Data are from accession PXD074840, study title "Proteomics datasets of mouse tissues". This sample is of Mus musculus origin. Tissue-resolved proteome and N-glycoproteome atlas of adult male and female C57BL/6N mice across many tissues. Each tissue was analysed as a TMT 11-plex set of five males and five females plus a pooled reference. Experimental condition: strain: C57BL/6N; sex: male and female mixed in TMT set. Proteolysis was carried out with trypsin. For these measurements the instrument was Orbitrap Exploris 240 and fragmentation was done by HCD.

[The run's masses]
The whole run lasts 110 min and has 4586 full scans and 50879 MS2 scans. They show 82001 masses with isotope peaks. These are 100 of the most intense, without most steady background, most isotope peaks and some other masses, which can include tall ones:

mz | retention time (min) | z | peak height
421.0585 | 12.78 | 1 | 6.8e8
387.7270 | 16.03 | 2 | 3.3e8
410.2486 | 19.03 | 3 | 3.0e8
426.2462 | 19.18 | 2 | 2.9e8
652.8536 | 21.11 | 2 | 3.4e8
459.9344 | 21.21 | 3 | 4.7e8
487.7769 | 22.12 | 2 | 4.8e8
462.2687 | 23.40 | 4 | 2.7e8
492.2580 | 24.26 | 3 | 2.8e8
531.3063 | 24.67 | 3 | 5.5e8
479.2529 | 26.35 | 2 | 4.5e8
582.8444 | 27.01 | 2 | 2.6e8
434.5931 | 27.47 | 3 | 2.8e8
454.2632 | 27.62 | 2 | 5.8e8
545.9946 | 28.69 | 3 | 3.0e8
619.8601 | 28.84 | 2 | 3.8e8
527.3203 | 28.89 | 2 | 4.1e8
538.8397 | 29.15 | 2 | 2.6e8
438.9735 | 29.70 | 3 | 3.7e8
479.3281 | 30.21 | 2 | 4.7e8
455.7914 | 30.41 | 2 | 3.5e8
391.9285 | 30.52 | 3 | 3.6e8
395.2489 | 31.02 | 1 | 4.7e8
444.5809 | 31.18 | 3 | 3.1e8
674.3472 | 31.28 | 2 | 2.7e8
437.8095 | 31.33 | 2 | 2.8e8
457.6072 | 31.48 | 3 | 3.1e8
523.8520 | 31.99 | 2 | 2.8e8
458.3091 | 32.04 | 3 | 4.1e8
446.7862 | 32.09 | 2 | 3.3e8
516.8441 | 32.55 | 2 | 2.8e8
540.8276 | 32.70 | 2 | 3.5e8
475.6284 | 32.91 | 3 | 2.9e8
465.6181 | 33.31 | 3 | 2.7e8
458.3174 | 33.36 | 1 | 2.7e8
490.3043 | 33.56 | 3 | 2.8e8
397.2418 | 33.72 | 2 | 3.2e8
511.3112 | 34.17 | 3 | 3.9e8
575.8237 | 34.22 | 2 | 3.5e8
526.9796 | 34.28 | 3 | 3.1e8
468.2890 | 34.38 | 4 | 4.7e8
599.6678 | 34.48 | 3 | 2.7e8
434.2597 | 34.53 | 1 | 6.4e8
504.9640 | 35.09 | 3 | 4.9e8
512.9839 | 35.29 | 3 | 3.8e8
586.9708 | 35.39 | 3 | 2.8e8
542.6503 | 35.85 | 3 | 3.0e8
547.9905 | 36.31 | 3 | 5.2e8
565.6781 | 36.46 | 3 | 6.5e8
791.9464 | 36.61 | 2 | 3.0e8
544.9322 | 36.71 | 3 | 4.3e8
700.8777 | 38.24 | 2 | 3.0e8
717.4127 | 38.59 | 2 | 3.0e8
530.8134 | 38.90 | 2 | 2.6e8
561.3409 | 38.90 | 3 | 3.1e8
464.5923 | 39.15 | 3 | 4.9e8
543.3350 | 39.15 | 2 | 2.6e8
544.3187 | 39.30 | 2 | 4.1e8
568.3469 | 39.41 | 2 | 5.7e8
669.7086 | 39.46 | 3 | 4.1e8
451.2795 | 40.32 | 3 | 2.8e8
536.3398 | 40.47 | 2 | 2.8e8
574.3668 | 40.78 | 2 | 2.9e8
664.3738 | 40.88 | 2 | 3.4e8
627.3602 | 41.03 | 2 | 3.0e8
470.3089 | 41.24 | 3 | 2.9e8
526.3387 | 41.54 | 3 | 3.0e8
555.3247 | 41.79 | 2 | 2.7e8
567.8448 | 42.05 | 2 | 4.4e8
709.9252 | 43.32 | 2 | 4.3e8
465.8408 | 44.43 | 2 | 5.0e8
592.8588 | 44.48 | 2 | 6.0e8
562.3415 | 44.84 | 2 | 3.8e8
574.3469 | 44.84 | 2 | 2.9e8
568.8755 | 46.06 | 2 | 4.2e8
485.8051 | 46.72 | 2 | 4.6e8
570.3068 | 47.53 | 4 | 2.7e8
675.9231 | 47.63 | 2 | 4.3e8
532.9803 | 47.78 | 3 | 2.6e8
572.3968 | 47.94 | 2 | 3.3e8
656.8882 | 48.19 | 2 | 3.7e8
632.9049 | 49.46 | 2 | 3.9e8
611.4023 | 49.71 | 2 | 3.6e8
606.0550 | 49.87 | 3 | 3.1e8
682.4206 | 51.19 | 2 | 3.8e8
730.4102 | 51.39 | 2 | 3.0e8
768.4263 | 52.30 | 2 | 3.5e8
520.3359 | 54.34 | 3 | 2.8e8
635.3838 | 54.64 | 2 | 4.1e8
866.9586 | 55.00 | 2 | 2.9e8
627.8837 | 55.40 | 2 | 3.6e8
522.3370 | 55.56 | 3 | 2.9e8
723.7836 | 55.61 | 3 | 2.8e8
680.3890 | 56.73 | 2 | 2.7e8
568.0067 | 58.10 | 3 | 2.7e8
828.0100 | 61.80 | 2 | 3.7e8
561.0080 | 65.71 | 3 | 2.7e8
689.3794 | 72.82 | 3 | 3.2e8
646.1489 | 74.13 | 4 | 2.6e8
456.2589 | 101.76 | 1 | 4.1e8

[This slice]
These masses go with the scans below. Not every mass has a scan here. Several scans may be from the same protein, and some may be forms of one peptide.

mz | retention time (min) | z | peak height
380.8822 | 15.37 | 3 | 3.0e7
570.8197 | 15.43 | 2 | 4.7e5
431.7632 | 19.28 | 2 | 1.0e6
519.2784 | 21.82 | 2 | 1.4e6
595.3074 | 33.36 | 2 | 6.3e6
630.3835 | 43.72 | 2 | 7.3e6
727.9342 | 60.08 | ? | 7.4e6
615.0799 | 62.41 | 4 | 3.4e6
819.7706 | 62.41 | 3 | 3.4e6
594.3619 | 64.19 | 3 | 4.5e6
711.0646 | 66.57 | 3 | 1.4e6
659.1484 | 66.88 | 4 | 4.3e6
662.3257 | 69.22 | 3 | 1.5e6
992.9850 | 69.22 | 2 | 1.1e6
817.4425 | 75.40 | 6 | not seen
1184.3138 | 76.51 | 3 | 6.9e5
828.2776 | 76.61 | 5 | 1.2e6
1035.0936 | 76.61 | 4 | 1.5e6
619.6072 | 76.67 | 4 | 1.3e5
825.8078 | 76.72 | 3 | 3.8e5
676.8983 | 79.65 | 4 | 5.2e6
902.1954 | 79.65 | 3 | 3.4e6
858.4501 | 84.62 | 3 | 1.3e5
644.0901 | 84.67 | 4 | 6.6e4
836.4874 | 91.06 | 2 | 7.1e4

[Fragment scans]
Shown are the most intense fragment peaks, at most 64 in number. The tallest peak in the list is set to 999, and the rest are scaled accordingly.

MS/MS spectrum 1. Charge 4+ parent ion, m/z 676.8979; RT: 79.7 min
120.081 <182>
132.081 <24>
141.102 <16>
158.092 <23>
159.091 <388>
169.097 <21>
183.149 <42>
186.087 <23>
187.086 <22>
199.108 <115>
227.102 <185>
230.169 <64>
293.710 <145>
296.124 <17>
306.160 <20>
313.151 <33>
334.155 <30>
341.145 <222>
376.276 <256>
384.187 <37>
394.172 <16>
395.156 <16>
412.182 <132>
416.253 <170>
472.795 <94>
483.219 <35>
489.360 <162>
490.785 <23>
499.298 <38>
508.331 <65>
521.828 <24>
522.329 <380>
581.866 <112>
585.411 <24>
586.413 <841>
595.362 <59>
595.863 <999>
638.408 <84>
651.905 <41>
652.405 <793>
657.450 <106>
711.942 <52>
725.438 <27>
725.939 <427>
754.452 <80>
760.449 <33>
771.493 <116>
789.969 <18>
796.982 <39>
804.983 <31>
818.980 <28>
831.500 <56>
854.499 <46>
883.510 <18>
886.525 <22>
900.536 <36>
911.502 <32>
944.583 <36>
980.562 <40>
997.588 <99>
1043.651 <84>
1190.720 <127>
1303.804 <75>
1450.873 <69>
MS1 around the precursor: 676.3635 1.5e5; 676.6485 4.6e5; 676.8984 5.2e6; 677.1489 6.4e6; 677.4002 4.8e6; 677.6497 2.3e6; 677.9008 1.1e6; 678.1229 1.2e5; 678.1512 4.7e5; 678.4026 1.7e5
Annotated peaks:
- 120.081: imm. F
- 141.102: int. AP-CO
- 158.092: int. NA-CO
- 159.091: imm. W
- 169.097: int. AP
- 186.087: int. NA
- 199.108: int. PE-CO
- 227.102: int. PE
- 230.169: whole tag
- 293.710: y3^2
- 306.160: int. FW-CO
- 334.155: int. FW
- 341.145: int. PEN
- 376.276: y1
- 412.182: int. APEN
- 416.253: b3^2
- 472.795: b4^2
- 489.360: y2
- 490.785: y7-NH3^2
- 499.298: y7^2
- 522.329: b5^2
- 586.413: y3
- 595.863: b6^2
- 652.405: b7^2
- 657.450: y4
- 725.939: b8^2
- 771.493: y5
- 818.980: b9^2
- 831.500: b3
- 854.499: b10^2
- 883.510: y6-NH3
- 900.536: y6
- 944.583: b4
- 980.562: y7-NH3
- 997.588: y7
- 1043.651: b5
- 1190.720: b6
- 1303.804: b7
- 1450.873: b8
Assignment: (+229.16)-K(+229.16)EDLVFIFWAPENAPLK(+229.16), 99%
From: Cofilin-1 (Cfl1, P18760)

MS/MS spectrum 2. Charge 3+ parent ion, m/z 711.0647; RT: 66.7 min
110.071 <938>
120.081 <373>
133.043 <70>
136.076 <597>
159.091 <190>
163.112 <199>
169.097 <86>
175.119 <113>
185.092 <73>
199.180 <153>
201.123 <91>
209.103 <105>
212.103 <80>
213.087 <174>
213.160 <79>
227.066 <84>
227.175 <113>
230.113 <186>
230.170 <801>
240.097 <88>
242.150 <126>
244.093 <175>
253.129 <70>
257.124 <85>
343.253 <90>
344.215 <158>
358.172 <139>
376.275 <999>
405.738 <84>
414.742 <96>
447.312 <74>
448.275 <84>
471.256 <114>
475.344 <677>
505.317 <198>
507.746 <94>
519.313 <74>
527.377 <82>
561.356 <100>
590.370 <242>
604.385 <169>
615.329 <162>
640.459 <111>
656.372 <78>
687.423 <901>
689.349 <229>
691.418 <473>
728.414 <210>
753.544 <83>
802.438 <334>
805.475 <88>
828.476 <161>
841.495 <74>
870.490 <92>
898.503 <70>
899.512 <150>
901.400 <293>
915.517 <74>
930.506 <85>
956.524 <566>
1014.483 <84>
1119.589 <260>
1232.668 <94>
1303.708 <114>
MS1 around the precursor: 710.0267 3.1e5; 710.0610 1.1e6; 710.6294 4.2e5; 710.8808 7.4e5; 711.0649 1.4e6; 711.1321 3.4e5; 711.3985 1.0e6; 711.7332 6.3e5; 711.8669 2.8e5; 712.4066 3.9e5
Annotated peaks:
- 110.071: imm. H
- 136.076: imm. Y
- 199.180: int. LL-CO
- 209.103: int. AH
- 227.175: int. LL
- 230.170: whole tag
- 376.275: y1
- 405.738: y5-H2O^2
- 414.742: y5^2
- 505.317: y2
- 604.385: y3
- 615.329: b3
- 691.418: y4
- 728.414: b4
- 828.476: y5
- 841.495: b5
- 899.512: y6
- 956.524: b6
- 1119.589: b7
- 1232.668: b8
- 1303.708: b9
Assignment: (+229.16)-QQELLDYIAHSVEK(+229.16), 99%
From: Cytochrome P450 2B9 (Cyp2b9, P12790)

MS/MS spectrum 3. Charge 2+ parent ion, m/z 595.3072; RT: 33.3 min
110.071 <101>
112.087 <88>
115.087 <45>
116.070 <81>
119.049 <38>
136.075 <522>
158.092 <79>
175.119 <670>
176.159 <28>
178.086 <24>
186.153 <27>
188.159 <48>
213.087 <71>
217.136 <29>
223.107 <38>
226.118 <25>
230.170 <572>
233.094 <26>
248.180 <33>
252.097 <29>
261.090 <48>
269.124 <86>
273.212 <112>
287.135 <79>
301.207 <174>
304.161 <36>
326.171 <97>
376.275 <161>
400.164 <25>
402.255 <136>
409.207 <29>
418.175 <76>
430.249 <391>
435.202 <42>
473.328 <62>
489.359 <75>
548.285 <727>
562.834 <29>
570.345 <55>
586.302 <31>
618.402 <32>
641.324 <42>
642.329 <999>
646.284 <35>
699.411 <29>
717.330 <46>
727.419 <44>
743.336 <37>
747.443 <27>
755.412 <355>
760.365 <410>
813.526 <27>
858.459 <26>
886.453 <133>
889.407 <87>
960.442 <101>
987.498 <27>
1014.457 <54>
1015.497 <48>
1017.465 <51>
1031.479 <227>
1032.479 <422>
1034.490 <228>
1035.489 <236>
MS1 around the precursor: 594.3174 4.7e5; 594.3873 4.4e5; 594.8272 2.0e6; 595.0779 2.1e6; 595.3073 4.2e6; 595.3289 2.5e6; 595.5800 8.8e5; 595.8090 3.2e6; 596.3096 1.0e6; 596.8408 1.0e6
Annotated peaks:
- 112.087: imm. R-NH3
- 158.092: y1-NH3
- 175.119: y1
- 213.087: int. PD
- 230.170: whole tag
- 233.094: int. ME-CO
- 261.090: int. ME
- 273.212: a1
- 287.135: y2-NH3
- 301.207: b1
- 304.161: y2
- 326.171: int. PDI
- 402.255: a2
- 418.175: y3-NH3
- 430.249: b2
- 435.202: y3
- 548.285: y4
- 586.302: prec-H2O^2
- 642.329: b4
- 646.284: y5-NH3
- 727.419: a5
- 743.336: y6-NH3
- 755.412: b5
- 760.365: y6
- 858.459: a6
- 886.453: b6
- 889.407: y7
- 987.498: a7
- 1015.497: b7
Assignment: (+229.16)-AEPDIMER, 99%
From: Peroxisomal sarcosine oxidase (Pipox, Q9D826)

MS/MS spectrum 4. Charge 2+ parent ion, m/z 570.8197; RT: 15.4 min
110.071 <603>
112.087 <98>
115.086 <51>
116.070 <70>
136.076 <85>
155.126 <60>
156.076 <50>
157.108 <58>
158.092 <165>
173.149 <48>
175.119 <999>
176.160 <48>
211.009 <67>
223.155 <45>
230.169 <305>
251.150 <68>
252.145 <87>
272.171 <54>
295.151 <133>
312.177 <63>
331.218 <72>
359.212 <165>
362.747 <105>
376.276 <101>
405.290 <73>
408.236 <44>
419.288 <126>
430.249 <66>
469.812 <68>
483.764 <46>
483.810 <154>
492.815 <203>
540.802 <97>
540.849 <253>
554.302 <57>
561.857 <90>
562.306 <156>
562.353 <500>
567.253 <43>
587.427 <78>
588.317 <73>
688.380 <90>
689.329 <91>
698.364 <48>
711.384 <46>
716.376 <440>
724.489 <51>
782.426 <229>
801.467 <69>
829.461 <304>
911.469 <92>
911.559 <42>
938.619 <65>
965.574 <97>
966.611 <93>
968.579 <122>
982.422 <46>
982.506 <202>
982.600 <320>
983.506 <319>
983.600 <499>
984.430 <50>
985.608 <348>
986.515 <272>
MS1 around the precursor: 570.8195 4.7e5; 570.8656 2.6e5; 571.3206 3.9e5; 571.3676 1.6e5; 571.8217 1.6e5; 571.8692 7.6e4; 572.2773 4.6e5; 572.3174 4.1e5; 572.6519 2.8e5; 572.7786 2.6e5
Annotated peaks:
- 110.071: imm. H
- 112.087: imm. R-NH3
- 157.108: y1-H2O
- 158.092: y1-NH3
- 175.119: y1
- 230.169: whole tag
- 295.151: y2-NH3
- 312.177: y2
- 331.218: a1
- 359.212: b1
- 408.236: y3-NH3
- 430.249: b2
- 483.764: b7^2
- 562.306: prec-NH3^2
- 588.317: b4
- 688.380: a5
- 698.364: b5-H2O
- 711.384: y6
- 716.376: b5
- 782.426: y7
- 801.467: a6
- 829.461: b6
Assignment: (+229.16)-EAGTQLHR, 99%
From: Peroxisomal sarcosine oxidase (Pipox, Q9D826)

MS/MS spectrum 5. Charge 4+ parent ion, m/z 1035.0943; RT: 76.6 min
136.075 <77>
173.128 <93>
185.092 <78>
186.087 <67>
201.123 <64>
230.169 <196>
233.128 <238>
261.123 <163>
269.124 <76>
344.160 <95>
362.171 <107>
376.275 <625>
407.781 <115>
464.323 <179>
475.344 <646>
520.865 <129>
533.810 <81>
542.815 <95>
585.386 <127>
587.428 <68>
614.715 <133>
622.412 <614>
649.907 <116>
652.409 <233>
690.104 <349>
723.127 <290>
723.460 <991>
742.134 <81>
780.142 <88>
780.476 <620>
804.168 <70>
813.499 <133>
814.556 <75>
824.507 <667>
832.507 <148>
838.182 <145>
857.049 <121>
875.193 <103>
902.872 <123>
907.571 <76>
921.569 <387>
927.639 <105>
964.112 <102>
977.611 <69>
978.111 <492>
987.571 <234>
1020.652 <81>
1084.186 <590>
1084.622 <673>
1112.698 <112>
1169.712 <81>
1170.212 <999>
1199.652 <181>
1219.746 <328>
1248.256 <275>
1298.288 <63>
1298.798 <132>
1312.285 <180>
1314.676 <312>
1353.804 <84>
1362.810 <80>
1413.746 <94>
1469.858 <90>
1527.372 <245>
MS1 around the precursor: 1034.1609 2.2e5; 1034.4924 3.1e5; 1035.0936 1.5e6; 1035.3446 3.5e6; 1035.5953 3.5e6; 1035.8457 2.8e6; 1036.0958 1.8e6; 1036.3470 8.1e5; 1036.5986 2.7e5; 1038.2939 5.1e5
Annotated peaks:
- 136.075: imm. Y
- 173.128: int. TV-CO
- 186.087: int. GQ
- 201.123: int. TV
- 230.169: whole tag
- 233.128: int. PY-CO
- 261.123: int. PY
- 344.160: int. PYT-H2O
- 362.171: int. PYT
- 376.275: y1
- 407.781: b3^2
- 464.323: b4^2
- 475.344: y2
- 520.865: b5^2
- 533.810: y7-H2O^2
- 542.815: y7^2
- 585.386: b6^2
- 587.428: b1
- 614.715: b10^3
- 622.412: y3
- 649.907: b7^2
- 652.409: b11^3
- 690.104: b12^3
- 723.127: b13^3
- 723.460: y4
- 742.134: b14^3
- 780.476: b15^3
- 813.499: b16^3
- 814.556: b3
- 824.507: y5
- 832.507: b17^3
- 857.049: b9^2
- 875.193: b18^3
- 921.569: b10^2
- 927.639: b4
- 978.111: b11^2
- 987.571: y6
- 1084.186: b13^2
- 1084.622: y7
- 1112.698: b14^2
- 1170.212: b15^2
- 1199.652: y8
- 1219.746: b16^2
- 1248.256: b17^2
- 1298.798: b7
- 1312.285: b18^2
- 1314.676: y9
- 1353.804: b19-H2O^2
- 1362.810: b19^2
- 1413.746: y10
- 1469.858: b21^2
- 1527.372: b22^2
Assignment: (+229.16)-K(+229.16)NIILEEGK(+229.16)EILVGDVGQTVDDPYTTFVK(+229.16), 99%
From: Cofilin-1 (Cfl1, P18760)

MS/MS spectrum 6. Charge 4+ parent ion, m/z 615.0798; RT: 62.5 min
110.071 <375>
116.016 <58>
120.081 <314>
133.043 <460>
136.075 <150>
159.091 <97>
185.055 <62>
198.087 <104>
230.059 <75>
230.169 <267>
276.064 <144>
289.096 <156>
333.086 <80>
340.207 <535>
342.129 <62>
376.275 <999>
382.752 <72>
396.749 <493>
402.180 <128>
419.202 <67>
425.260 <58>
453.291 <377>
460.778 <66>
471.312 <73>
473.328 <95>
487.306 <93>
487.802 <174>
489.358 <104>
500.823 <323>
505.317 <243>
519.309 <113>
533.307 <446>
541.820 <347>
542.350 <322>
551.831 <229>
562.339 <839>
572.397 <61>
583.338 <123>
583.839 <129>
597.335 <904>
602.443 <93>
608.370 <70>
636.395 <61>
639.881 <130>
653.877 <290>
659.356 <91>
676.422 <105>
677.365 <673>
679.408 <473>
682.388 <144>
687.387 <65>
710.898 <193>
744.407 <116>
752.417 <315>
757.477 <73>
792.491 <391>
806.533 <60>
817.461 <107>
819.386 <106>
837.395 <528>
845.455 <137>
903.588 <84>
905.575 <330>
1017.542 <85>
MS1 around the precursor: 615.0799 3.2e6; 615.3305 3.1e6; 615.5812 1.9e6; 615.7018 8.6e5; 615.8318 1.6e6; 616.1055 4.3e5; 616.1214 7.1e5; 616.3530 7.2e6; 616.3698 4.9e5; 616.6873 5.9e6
Annotated peaks:
- 110.071: imm. H
- 133.043: imm. C(cam)
- 230.169: whole tag
- 276.064: int. C(+57.02)D
- 289.096: int. C(+57.02)Q
- 333.086: int. C(+57.02)DG
- 340.207: b4^2
- 376.275: y1
- 396.749: b5^2
- 402.180: int. IC(+57.02)Q
- 419.202: y5^2
- 453.291: b6^2
- 487.306: y2-H2O
- 505.317: y2
- 533.307: b7^2
- 542.350: b3
- 562.339: y3
- 597.335: b8^2
- 653.877: b9^2
- 659.356: y4-H2O
- 677.365: y4
- 679.408: b4
- 682.388: b10^2
- 710.898: b11^2
- 752.417: b12-H2O^2
- 792.491: b5
- 819.386: y5-H2O
- 837.395: y5
- 905.575: b6
Assignment: (+229.16)-ALQHIIC(+57.02)QLGGTVC(+57.02)DGEK(+229.16), 99%
From: Peroxisomal sarcosine oxidase (Pipox, Q9D826)
Likely also present: (+229.16)-LTGADGTPPGFLLK(+229.16) (3+), giving y2 489.358, y3 602.443, b5 687.387, b6 744.407, y5 806.533, b7 845.455, y6 903.588

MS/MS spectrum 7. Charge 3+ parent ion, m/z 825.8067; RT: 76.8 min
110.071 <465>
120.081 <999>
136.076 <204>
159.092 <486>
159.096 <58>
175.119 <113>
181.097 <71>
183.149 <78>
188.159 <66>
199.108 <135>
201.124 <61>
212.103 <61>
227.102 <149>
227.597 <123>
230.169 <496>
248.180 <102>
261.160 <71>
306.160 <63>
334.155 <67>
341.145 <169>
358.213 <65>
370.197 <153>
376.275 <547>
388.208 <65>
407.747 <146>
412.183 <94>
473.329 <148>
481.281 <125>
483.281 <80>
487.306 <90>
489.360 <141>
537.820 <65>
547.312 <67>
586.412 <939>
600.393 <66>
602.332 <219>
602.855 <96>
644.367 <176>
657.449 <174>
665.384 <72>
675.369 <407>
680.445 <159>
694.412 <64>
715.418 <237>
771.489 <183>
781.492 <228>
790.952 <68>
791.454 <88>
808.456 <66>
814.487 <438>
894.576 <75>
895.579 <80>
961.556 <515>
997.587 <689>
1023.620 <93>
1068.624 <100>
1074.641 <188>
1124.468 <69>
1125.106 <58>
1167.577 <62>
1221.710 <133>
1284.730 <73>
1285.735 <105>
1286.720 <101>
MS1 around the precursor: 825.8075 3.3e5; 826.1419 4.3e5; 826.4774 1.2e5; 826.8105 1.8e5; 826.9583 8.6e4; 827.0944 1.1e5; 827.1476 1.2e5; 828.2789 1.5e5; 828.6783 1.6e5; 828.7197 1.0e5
Against scan 1, this peptide measures about 229.16 Da lighter. Shared peaks include that scan's y1, y2, y3, y4, y5 and y7. Shifted by that mass, divided by the ion's charge: scan 1's b3 to 602.332, b4 to 715.418, b4^2 to 358.213, b5 to 814.487, b5^2 to 407.747.
Annotated peaks:
- 120.081: imm. F
- 159.092: imm. W
- 199.108: int. PE-CO
- 227.102: int. PE
- 230.169: whole tag
- 261.160: int. FI
- 306.160: int. FW-CO
- 334.155: int. FW
- 341.145: int. PEN
- 358.213: b4^2
- 376.275: y1
- 407.747: b5^2
- 412.183: int. APEN
- 481.281: b6^2
- 487.306: b2
- 489.360: y2
- 537.820: b7^2
- 586.412: y3
- 602.332: b3
- 657.449: y4
- 715.418: b4
- 771.489: y5
- 814.487: b5
- 961.556: b6
- 997.587: y7
- 1068.624: y8
- 1074.641: b7
- 1221.710: b8
Assignment: K(+229.16)EDLVFIFWAPENAPLK(+229.16), 95%
From: Cofilin-1 (Cfl1, P18760)

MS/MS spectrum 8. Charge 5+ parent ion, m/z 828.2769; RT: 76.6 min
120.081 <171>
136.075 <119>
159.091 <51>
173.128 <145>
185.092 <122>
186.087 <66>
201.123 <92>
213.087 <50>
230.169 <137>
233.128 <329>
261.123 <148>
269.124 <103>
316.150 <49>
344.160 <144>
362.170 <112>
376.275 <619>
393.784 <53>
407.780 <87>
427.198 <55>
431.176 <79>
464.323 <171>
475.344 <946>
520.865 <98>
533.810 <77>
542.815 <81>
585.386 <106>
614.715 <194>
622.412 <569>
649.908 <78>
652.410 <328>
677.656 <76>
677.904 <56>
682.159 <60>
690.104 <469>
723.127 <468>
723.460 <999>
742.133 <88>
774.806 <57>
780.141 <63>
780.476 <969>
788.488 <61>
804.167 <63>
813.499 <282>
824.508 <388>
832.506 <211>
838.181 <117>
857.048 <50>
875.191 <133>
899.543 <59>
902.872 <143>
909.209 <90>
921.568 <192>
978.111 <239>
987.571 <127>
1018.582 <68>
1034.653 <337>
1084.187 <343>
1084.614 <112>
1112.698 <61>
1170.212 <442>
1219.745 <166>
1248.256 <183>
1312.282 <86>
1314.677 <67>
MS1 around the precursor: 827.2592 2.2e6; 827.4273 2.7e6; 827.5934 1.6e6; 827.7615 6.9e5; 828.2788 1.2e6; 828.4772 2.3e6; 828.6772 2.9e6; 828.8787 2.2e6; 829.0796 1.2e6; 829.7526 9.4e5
Same neutral mass as scan 5, at another charge and at about the same time. Shared peaks include scan 5's y2, y3, y4, y5, y6, y7, y7^2 and y9.
Annotated peaks:
- 120.081: imm. F
- 136.075: imm. Y
- 173.128: int. TV-CO
- 185.092: int. DP-CO
- 186.087: int. GQ
- 201.123: int. TV
- 213.087: int. DP
- 230.169: whole tag
- 233.128: int. PY-CO
- 261.123: int. PY
- 316.150: int. TVD
- 344.160: int. PYT-H2O
- 362.170: int. PYT
- 376.275: y1
- 407.780: b3^2
- 431.176: int. TVDD
- 464.323: b4^2
- 475.344: y2
- 520.865: b5^2
- 533.810: y7-H2O^2
- 542.815: y7^2
- 585.386: b6^2
- 614.715: b10^3
- 622.412: y3
- 649.908: b7^2
- 652.410: b11^3
- 690.104: b12^3
- 723.127: b13^3
- 723.460: y4
- 742.133: b14^3
- 780.476: b15^3
- 813.499: b16^3
- 824.508: y5
- 832.506: b17^3
- 857.048: b9^2
- 875.191: b18^3
- 921.568: b10^2
- 978.111: b11^2
- 987.571: y6
- 1018.582: b22^3
- 1034.653: b12^2
- 1084.187: b13^2
- 1084.614: y7
- 1112.698: b14^2
- 1170.212: b15^2
- 1219.745: b16^2
- 1248.256: b17^2
- 1312.282: b18^2
- 1314.677: y9
Assignment: (+229.16)-K(+229.16)NIILEEGK(+229.16)EILVGDVGQTVDDPYTTFVK(+229.16), 99%
From: Cofilin-1 (Cfl1, P18760)

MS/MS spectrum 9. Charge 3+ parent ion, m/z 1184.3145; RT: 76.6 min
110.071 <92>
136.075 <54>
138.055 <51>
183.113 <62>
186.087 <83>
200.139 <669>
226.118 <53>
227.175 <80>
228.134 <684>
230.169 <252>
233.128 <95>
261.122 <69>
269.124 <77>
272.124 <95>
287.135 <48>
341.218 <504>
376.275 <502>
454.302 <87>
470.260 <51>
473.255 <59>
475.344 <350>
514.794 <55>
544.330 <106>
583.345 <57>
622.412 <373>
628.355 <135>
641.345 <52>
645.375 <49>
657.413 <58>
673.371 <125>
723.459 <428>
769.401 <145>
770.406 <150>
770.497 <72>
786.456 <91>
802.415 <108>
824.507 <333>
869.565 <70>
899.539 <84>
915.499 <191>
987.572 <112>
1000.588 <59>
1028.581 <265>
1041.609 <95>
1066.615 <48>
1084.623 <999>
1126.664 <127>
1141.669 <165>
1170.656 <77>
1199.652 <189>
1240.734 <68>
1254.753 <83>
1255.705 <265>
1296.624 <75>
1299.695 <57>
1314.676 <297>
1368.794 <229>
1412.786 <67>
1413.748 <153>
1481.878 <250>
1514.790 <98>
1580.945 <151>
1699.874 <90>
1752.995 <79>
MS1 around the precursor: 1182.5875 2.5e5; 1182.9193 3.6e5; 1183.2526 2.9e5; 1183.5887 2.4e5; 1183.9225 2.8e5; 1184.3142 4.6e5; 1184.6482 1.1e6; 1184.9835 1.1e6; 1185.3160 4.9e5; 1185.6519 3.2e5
Against scan 5, this peptide measures about 586.43 Da lighter. Recurring here: scan 5's y3, y4, y5, y6, y7, y8, y9 and y10. Shifted by that mass, divided by the ion's charge: that scan's b3 to 228.134 (b2 here), b4 to 341.218 (b3 here), b10^2 to 628.355 (b9^2 here).
Annotated peaks:
- 136.075: imm. Y
- 186.087: int. GQ
- 200.139: a2
- 227.175: int. II
- 228.134: b2
- 230.169: whole tag
- 233.128: int. PY-CO
- 261.122: int. PY
- 269.124: int. GQT-H2O
- 272.124: int. VGD
- 287.135: int. GQT
- 341.218: b3
- 376.275: y1
- 454.302: b4
- 475.344: y2
- 544.330: int. EGK(+229.16)
- 583.345: b5
- 622.412: y3
- 628.355: b9^2
- 657.413: int. GK(+229.16)EI
- 673.371: int. EEGK(+229.16)
- 723.459: y4
- 769.401: b7
- 824.507: y5
- 987.572: y6
- 1066.615: y7-H2O
- 1084.623: y7
- 1126.664: b8
- 1199.652: y8
- 1255.705: b9
- 1314.676: y9
- 1368.794: b10
- 1413.748: y10
- 1481.878: b11
- 1514.790: y11
- 1580.945: b12
- 1699.874: y13
- 1752.995: b14
Assignment: NIILEEGK(+229.16)EILVGDVGQTVDDPYTTFVK(+229.16), 99%
From: Cofilin-1 (Cfl1, P18760)

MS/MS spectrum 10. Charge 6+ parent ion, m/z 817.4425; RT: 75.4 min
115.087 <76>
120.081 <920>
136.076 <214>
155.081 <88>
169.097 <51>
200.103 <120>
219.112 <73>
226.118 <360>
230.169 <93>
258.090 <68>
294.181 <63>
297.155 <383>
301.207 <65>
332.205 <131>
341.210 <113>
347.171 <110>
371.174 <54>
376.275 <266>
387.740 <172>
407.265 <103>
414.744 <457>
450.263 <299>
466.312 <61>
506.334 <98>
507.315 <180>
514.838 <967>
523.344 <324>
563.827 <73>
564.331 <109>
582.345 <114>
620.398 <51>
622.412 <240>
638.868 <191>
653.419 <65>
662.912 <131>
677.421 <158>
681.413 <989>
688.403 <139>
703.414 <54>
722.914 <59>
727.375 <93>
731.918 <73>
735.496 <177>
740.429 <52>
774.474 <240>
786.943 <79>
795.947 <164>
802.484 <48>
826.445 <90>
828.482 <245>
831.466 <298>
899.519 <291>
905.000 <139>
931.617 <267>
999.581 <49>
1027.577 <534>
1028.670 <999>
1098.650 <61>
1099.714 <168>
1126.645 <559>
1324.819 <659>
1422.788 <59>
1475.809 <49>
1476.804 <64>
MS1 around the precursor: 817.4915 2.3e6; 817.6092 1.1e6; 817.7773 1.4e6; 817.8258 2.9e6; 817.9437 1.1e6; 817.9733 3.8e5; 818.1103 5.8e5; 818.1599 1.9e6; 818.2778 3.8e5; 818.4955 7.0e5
Annotated peaks:
- 120.081: imm. F
- 136.076: imm. Y
- 230.169: whole tag
- 347.171: int. QAF
- 371.174: int. PC(+57.02)I
- 376.275: y1
- 387.740: y5^2
- 507.315: y2
- 620.398: y3
- 638.868: b8^2
- 677.421: y4
- 688.403: b9^2
- 722.914: b10-H2O^2
- 731.918: b10^2
- 774.474: y5
- 786.943: b11-H2O^2
- 795.947: b11^2
- 831.466: b12^2
- 905.000: b13^2
Assignment: (+229.16)-EK(+229.16)VPGSYGVSQAFPC(+57.02)ILGLDLAPHHIYGLPASEYPGLMK(+229.16), 90%
From: Peroxisomal sarcosine oxidase (Pipox, Q9D826)
Likely also present: (+229.16)-APPSVFAQVPQAPPVLVFK(+229.16) (3+), giving y2 523.344, b4 582.345, y3 622.412, b5 681.413, y4 735.496, b6 828.482, b7 899.519, y6 931.617, b8 1027.577, y7 1028.670, b9 1126.645, y10 1324.819, b12 1422.788

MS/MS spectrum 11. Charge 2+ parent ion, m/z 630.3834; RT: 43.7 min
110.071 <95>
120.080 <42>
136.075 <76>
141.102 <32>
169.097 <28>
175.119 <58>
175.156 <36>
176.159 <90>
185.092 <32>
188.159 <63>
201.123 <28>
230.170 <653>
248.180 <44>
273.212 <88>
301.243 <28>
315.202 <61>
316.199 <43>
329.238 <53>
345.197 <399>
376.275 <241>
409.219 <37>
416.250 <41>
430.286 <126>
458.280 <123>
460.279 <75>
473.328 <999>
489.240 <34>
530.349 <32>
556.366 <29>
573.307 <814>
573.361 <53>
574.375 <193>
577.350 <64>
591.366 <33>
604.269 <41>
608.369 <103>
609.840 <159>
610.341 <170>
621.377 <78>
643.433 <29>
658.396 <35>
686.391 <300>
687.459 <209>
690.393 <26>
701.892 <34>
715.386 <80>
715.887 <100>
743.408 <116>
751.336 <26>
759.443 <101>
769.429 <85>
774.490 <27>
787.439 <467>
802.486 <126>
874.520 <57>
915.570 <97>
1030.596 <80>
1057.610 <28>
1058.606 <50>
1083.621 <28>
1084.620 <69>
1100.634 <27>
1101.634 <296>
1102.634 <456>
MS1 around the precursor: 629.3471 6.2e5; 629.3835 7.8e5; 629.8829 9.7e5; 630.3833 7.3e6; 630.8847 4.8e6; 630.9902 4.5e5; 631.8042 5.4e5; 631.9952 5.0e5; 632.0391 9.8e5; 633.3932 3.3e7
Annotated peaks:
- 230.170: whole tag
- 345.197: b1
- 376.275: y1
- 430.286: a2
- 458.280: b2
- 473.328: y2
- 556.366: y3-H2O
- 573.307: b3
- 574.375: y3
- 621.377: prec-H2O^2
- 658.396: a4
- 686.391: b4
- 687.459: y4
- 759.443: a5
- 769.429: b5-H2O
- 787.439: b5
- 802.486: y5
- 915.570: y6
Assignment: (+229.16)-DIDLTPK(+229.16), 99%
From: Cytochrome P450 2B9 (Cyp2b9, P12790) (or a close relative)

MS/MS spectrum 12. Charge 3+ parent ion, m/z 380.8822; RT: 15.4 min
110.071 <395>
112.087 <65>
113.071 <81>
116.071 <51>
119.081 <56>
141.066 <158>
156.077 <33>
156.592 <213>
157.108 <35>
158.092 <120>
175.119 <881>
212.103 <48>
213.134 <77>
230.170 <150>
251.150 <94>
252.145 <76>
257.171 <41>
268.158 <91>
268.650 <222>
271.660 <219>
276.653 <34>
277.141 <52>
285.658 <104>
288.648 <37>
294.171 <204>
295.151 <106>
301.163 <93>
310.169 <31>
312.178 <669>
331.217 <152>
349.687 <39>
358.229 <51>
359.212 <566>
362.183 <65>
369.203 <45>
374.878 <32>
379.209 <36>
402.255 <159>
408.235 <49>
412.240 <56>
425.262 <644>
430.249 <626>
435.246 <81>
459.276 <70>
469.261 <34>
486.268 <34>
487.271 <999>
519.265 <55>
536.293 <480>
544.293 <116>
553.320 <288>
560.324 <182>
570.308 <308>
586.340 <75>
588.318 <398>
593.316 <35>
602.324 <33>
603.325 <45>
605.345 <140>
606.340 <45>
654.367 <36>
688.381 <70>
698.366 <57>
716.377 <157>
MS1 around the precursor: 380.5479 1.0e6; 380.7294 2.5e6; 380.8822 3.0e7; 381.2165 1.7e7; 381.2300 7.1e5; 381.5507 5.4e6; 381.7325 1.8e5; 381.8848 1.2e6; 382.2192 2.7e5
The same neutral mass as scan 4, in a different charge state and at about the same time. The peaks in common include that scan's b1, b2, b4, b5, y1 and y2.
Annotated peaks:
- 110.071: imm. H
- 112.087: imm. R-NH3
- 156.592: y2^2
- 157.108: y1-H2O
- 158.092: y1-NH3
- 175.119: y1
- 213.134: y3^2
- 230.170: whole tag
- 251.150: int. LH
- 268.650: y4-NH3^2
- 295.151: y2-NH3
- 312.178: y2
- 331.217: a1
- 359.212: b1
- 374.878: prec-H2O^3
- 379.209: int. QLH
- 402.255: a2
- 408.235: y3-NH3
- 412.240: b2-H2O
- 425.262: y3
- 430.249: b2
- 459.276: a3
- 469.261: b3-H2O
- 487.271: b3
- 536.293: y4-NH3
- 553.320: y4
- 560.324: a4
- 570.308: b4-H2O
- 588.318: b4
- 654.367: y5
- 688.381: a5
- 698.366: b5-H2O
- 716.377: b5
Assignment: (+229.16)-EAGTQLHR, 99%
From: Peroxisomal sarcosine oxidase (Pipox, Q9D826)

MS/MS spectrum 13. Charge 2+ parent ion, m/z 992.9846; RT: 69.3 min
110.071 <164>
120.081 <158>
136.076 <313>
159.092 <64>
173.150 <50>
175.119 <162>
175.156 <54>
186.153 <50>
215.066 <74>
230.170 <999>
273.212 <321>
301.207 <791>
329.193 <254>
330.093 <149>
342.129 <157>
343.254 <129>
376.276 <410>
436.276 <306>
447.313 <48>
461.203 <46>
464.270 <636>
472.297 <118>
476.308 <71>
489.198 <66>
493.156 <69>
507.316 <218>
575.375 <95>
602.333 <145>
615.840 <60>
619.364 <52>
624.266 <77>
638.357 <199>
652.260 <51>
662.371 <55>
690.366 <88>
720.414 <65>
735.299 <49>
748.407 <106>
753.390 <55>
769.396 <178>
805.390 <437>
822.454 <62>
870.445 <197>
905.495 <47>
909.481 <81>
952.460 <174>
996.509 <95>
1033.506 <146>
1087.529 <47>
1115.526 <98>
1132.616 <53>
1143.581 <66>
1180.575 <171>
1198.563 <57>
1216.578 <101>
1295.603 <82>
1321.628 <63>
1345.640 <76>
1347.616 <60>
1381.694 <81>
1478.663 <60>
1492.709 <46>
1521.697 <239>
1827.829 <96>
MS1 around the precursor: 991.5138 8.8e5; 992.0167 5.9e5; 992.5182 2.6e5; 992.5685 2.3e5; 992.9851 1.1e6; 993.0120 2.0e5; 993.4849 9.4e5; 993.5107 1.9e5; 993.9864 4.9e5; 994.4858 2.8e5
Annotated peaks:
- 120.081: imm. F
- 136.076: imm. Y
- 230.170: whole tag
- 273.212: a1
- 301.207: b1
- 342.129: int. PED
- 376.276: y1
- 436.276: a2
- 464.270: b2
- 489.198: int. PEDF
- 507.316: y2
- 638.357: y3
- 652.260: int. PEDFY
- 662.371: a4
- 690.366: b4
- 769.396: y4
- 805.390: b5
- 870.445: y5
- 952.460: b6
- 1033.506: y6
- 1087.529: a7
- 1115.526: b7
- 1180.575: y7
- 1198.563: b8-H2O
- 1216.578: b8
- 1295.603: y8
- 1347.616: b9
- 1478.663: b10
- 1521.697: y10
Assignment: (+229.16)-AYPEDFYTMMMK(+229.16), 99%
From: Peroxisomal sarcosine oxidase (Pipox, Q9D826)

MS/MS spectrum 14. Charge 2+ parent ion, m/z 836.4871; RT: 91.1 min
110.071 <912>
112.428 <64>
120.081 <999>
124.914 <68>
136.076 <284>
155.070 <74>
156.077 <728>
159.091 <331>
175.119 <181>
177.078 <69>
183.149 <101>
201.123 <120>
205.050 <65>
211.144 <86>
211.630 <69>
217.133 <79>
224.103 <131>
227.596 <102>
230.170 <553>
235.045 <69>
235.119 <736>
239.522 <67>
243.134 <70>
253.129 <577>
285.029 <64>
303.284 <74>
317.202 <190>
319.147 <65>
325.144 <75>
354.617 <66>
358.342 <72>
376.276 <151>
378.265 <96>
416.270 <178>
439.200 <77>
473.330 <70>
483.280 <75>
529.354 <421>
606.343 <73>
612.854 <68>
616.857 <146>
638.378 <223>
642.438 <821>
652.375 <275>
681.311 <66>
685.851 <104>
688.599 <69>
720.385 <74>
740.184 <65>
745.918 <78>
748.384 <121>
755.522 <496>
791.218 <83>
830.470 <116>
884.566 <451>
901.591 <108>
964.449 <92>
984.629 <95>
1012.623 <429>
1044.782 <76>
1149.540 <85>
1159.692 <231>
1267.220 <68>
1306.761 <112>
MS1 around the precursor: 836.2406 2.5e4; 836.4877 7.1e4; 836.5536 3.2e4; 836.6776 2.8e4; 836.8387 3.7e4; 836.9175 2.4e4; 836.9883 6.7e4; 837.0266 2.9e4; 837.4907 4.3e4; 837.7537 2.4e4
Annotated peaks:
- 110.071: imm. H
- 120.081: imm. F
- 156.077: y1
- 183.149: int. LP-CO
- 211.144: int. LP
- 230.170: whole tag
- 235.119: y2-H2O
- 243.134: int. LE
- 253.129: y2
- 317.202: b1
- 416.270: b2
- 529.354: b3
- 642.438: b4
- 755.522: b5
- 884.566: b6
- 984.629: a7
- 1012.623: b7
- 1159.692: b8
- 1306.761: b9
Assignment: (+229.16)-SVLLLEQFFLPH, 99%
From: Peroxisomal sarcosine oxidase (Pipox, Q9D826)

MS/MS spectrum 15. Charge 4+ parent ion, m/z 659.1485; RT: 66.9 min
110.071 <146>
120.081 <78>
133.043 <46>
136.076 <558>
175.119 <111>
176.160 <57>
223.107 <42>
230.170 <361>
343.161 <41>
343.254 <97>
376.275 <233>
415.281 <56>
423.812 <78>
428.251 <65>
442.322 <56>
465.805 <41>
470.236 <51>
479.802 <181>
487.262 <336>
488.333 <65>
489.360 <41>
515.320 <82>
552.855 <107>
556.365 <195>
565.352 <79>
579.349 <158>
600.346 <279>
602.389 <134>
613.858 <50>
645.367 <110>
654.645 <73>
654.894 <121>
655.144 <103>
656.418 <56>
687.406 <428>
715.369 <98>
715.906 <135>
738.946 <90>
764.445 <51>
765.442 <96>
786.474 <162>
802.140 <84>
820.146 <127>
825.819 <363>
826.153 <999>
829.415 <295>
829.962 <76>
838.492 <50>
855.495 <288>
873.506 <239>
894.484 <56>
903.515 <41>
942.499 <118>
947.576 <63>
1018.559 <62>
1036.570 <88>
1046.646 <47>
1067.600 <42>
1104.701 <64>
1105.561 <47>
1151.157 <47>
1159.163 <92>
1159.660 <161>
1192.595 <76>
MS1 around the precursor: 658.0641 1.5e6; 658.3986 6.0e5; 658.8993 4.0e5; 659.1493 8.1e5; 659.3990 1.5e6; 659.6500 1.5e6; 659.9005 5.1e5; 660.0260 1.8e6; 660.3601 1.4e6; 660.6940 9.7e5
Annotated peaks:
- 133.043: imm. C(cam)
- 230.170: whole tag
- 343.254: b1
- 376.275: y1
- 415.281: b3^2
- 423.812: y3^2
- 479.802: b4^2
- 488.333: y4^2
- 515.320: b5^2
- 552.855: y5^2
- 579.349: b6^2
- 602.389: y6^2
- 654.645: prec-H2O^4
- 654.894: prec-NH3^4
- 655.144: prec-NH3^4 13C
- 715.906: b8^2
- 738.946: y8^2
- 764.445: y13^3
- 765.442: b9^2
- 829.962: b10^2
- 838.492: y10^2
- 894.484: b11^2
- 1104.701: y5
Assignment: (+229.16)-IK(+229.16)EEAQC(+57.02)LVEELK(+229.16)K(+229.16), 98%
From: Cytochrome P450 2B9 (Cyp2b9, P12790) (or a close relative)
Likely also present: (+229.16)-LVGGMVSYLNDLPSQR (3+), giving y1 175.119, b2 442.322, y4 487.262, b4 556.365, y5 600.346, b5 687.406, y6 715.369, b6 786.474, y7 829.415, b7 873.506, y8 942.499, b8 1036.570, y9 1105.561, y10 1192.595

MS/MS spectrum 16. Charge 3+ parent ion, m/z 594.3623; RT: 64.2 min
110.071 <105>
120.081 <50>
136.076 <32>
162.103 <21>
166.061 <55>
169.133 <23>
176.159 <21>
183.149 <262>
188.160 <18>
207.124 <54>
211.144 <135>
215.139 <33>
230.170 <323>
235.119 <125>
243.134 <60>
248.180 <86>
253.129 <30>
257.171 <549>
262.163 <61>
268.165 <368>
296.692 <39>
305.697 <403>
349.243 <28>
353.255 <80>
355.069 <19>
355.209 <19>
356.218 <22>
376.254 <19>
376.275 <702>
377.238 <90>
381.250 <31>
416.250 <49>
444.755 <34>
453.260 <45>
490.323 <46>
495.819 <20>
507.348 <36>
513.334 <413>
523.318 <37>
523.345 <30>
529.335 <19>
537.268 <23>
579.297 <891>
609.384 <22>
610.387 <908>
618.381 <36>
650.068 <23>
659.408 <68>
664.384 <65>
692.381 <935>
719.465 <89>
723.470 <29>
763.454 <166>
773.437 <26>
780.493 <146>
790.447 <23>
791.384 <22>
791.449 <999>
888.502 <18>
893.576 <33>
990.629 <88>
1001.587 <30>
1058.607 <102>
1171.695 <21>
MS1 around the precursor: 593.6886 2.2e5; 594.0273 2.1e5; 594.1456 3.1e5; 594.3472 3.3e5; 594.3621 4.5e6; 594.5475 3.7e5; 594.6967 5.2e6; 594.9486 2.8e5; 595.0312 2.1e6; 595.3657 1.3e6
Annotated peaks:
- 110.071: imm. H
- 120.081: imm. F
- 183.149: int. PI-CO
- 207.124: int. PH-CO
- 211.144: int. PI
- 230.170: whole tag
- 235.119: int. PH
- 257.171: y2^2
- 268.165: int. PIG
- 305.697: y3^2
- 349.243: a1
- 376.275: y1
- 377.238: b1
- 381.250: int. PIGL
- 495.819: y7^2
- 513.334: y2
- 579.297: b3
- 610.387: y3
- 659.408: y10^2
- 664.384: a4
- 692.381: b4
- 723.470: y4
- 763.454: a5
- 773.437: b5-H2O
- 780.493: y5
- 791.449: b5
- 888.502: b6
- 893.576: y6
- 990.629: y7
- 1001.587: b7
- 1058.607: b8
- 1171.695: b9
Assignment: (+229.16)-FSDLVPIGLPHK(+229.16), 99%
From: Cytochrome P450 2B9 (Cyp2b9, P12790)

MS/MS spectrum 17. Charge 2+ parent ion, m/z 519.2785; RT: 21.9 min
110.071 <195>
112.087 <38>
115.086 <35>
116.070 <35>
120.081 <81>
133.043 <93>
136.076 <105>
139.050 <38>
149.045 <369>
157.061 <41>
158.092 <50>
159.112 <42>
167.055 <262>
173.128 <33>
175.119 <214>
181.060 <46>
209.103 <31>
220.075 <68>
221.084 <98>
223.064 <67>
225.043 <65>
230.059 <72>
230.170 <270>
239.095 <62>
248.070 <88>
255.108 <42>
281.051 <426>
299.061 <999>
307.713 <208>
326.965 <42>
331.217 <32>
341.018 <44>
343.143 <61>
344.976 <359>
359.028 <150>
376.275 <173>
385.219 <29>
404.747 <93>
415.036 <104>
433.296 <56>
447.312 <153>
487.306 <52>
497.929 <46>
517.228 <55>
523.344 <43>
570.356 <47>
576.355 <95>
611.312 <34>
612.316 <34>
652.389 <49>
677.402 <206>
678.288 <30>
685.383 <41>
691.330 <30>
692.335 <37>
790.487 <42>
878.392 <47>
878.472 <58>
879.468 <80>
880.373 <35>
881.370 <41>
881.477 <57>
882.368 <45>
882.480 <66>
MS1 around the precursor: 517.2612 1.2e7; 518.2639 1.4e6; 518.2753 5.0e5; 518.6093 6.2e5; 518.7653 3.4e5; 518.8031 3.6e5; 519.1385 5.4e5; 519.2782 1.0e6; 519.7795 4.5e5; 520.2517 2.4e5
Annotated peaks: nothing assigned
Assignment: unassigned

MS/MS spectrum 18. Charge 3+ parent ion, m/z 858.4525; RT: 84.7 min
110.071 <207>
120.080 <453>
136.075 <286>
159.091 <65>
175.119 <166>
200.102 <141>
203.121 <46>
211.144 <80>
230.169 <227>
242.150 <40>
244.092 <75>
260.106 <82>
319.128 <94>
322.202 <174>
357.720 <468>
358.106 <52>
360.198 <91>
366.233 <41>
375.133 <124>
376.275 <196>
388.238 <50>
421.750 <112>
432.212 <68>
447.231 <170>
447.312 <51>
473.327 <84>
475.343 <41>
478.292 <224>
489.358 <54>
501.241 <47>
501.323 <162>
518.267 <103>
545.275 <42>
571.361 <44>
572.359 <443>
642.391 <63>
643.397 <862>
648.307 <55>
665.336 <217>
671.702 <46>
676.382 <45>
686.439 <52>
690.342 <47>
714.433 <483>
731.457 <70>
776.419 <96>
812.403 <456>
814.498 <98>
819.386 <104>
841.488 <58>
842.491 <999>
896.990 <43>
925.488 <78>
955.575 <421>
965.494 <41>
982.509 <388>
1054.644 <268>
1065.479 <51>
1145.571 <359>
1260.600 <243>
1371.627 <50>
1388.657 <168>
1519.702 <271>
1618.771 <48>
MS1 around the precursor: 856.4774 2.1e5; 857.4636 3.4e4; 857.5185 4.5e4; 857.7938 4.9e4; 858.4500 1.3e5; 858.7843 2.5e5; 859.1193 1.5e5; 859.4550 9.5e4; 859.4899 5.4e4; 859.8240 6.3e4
Annotated peaks:
- 120.080: imm. F
- 136.075: imm. Y
- 175.119: y1
- 200.102: int. AQ
- 230.169: whole tag
- 242.150: int. QL
- 244.092: int. QD
- 260.106: int. MQ
- 360.198: y3
- 375.133: int. MQD
- 388.238: b2
- 447.231: y4
- 473.327: a3
- 501.241: y5-NH3
- 501.323: b3
- 518.267: y5
- 572.359: b4
- 643.397: b5
- 648.307: y6-NH3
- 665.336: y6
- 686.439: a6
- 714.433: b6
- 812.403: y7
- 814.498: a7
- 842.491: b7
- 925.488: y8
- 955.575: b8
- 982.509: y9
- 1054.644: b9
- 1145.571: y10
- 1260.600: y11
- 1371.627: y12-NH3
- 1388.657: y12
- 1519.702: y13
- 1618.771: y14
Assignment: (+229.16)-GTIAAAQLVMQDYGIFFASGQR, 99%
From: Cytochrome P450 2B9 (Cyp2b9, P12790)

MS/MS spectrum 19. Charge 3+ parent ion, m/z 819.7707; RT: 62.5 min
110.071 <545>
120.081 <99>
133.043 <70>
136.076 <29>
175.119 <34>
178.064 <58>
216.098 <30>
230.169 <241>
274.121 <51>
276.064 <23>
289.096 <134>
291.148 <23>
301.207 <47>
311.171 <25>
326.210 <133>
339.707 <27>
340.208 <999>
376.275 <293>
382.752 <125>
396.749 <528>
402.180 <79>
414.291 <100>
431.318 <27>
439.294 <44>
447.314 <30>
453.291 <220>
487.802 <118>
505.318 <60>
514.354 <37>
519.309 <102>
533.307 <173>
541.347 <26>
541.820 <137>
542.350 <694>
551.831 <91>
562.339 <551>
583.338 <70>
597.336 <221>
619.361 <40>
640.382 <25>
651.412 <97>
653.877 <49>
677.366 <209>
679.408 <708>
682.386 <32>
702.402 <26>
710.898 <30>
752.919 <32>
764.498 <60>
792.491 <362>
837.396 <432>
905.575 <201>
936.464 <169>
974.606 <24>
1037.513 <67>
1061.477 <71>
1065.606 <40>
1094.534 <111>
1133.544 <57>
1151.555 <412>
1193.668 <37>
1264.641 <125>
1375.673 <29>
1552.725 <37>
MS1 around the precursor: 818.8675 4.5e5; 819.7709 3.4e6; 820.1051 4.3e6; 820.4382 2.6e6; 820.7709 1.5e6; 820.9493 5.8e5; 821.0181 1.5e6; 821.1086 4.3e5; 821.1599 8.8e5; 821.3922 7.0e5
The same neutral mass as scan 6, in a different charge state and at about the same time. Shared peaks include that scan's b9^2, b10^2, b11^2, y1, y2, y3, y4 and y5.
Annotated peaks:
- 110.071: imm. H
- 133.043: imm. C(cam)
- 216.098: int. GGT
- 230.169: whole tag
- 274.121: int. IC(+57.02)
- 276.064: int. C(+57.02)D
- 289.096: int. C(+57.02)Q
- 301.207: b1
- 340.208: b4^2
- 376.275: y1
- 396.749: b5^2
- 402.180: int. IC(+57.02)Q
- 414.291: b2
- 453.291: b6^2
- 505.318: y2
- 514.354: a3
- 533.307: b7^2
- 542.350: b3
- 562.339: y3
- 597.336: b8^2
- 651.412: a4
- 653.877: b9^2
- 677.366: y4
- 679.408: b4
- 682.386: b10^2
- 710.898: b11^2
- 764.498: a5
- 792.491: b5
- 837.396: y5
- 905.575: b6
- 936.464: y6
- 1037.513: y7
- 1065.606: b7
- 1094.534: y8
- 1133.544: y9-H2O
- 1151.555: y9
- 1193.668: b8
- 1264.641: y10
- 1375.673: y11-NH3
- 1552.725: y12
Assignment: (+229.16)-ALQHIIC(+57.02)QLGGTVC(+57.02)DGEK(+229.16), 99%
From: Peroxisomal sarcosine oxidase (Pipox, Q9D826)

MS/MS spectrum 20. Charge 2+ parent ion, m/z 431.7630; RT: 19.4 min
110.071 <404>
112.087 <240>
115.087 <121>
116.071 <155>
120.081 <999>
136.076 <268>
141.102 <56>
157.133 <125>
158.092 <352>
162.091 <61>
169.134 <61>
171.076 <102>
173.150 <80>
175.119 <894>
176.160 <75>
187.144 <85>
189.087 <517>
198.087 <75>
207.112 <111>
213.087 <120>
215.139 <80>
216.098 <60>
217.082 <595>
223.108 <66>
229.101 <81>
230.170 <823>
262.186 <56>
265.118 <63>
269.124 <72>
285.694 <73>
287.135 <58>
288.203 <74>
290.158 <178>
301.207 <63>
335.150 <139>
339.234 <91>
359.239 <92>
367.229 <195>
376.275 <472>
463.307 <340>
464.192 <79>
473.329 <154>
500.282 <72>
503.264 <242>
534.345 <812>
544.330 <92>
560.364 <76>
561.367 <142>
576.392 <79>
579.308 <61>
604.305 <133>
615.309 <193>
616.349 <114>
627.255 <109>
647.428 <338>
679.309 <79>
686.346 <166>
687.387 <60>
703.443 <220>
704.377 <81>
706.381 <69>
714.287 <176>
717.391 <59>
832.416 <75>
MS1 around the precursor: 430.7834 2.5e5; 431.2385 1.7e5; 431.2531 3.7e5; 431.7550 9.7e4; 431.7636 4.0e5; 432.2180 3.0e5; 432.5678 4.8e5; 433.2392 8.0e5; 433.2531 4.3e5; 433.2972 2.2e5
Annotated peaks:
- 198.087: b3-H2O
- 216.098: b3
- 230.170: whole tag
- 269.124: b4-H2O
- 287.135: b4
- 376.275: y1
- 463.307: y2
- 576.392: y3
- 647.428: y4
Assignment: AGSAISK(+229.16), 55%
From: Endonuclease 8-like 3 (Neil3, Q8K203), if the peptide is right

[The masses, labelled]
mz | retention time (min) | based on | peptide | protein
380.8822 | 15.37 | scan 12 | (+229.16)-EAGTQLHR | Pipox
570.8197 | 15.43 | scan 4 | (+229.16)-EAGTQLHR | Pipox
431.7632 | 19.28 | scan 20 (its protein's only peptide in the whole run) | AGSAISK(+229.16) (uncertain) | Neil3, if the peptide is right (rests on one peptide)
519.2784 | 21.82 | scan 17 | not assigned | -
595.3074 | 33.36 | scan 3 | (+229.16)-AEPDIMER | Pipox
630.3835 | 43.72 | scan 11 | (+229.16)-DIDLTPK(+229.16) | Cyp2b9 (or a close relative)
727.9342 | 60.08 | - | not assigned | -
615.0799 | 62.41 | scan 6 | (+229.16)-ALQHIIC(+57.02)QLGGTVC(+57.02)DGEK(+229.16) | Pipox
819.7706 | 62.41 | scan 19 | (+229.16)-ALQHIIC(+57.02)QLGGTVC(+57.02)DGEK(+229.16) | Pipox
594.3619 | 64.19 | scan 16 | (+229.16)-FSDLVPIGLPHK(+229.16) | Cyp2b9
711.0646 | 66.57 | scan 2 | (+229.16)-QQELLDYIAHSVEK(+229.16) | Cyp2b9
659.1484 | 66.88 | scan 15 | (+229.16)-IK(+229.16)EEAQC(+57.02)LVEELK(+229.16)K(+229.16) | Cyp2b9 (or a close relative)
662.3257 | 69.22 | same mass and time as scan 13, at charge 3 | (+229.16)-AYPEDFYTMMMK(+229.16) | Pipox
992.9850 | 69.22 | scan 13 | (+229.16)-AYPEDFYTMMMK(+229.16) | Pipox
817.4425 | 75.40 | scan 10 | (+229.16)-EK(+229.16)VPGSYGVSQAFPC(+57.02)ILGLDLAPHHIYGLPASEYPGLMK(+229.16) | Pipox
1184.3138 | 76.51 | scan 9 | NIILEEGK(+229.16)EILVGDVGQTVDDPYTTFVK(+229.16) | Cfl1
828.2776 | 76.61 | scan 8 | (+229.16)-K(+229.16)NIILEEGK(+229.16)EILVGDVGQTVDDPYTTFVK(+229.16) | Cfl1
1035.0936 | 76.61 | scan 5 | (+229.16)-K(+229.16)NIILEEGK(+229.16)EILVGDVGQTVDDPYTTFVK(+229.16) | Cfl1
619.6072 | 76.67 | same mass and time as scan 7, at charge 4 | K(+229.16)EDLVFIFWAPENAPLK(+229.16) | Cfl1
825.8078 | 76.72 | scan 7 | K(+229.16)EDLVFIFWAPENAPLK(+229.16) | Cfl1
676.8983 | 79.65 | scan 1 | (+229.16)-K(+229.16)EDLVFIFWAPENAPLK(+229.16) | Cfl1
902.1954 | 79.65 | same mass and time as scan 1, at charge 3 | (+229.16)-K(+229.16)EDLVFIFWAPENAPLK(+229.16) | Cfl1
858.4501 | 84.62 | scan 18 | (+229.16)-GTIAAAQLVMQDYGIFFASGQR | Cyp2b9
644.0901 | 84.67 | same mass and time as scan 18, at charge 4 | (+229.16)-GTIAAAQLVMQDYGIFFASGQR | Cyp2b9
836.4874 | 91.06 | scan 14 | (+229.16)-SVLLLEQFFLPH | Pipox

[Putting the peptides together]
- Scans 1, 5, 7, 8 and 9: 3 peptides of Cofilin-1 (Cfl1, P18760). These scans cover residues 45-73 and 96-112 of its 166 residues.
- Scans 2, 11, 15, 16 and 18: 5 peptides of Cytochrome P450 2B9 (Cyp2b9, P12790). These scans cover residues 99-120, 146-159, 238-251, 359-370 and 467-473 of its 491 residues. 2 of the peptides could also come from a close relative.
- Scans 3, 4, 6, 10, 12, 13, 14 and 19: 6 peptides of Peroxisomal sarcosine oxidase (Pipox, Q9D826). These scans cover residues 32-43, 58-69, 81-88, 157-174, 231-269 and 311-318 of its 390 residues.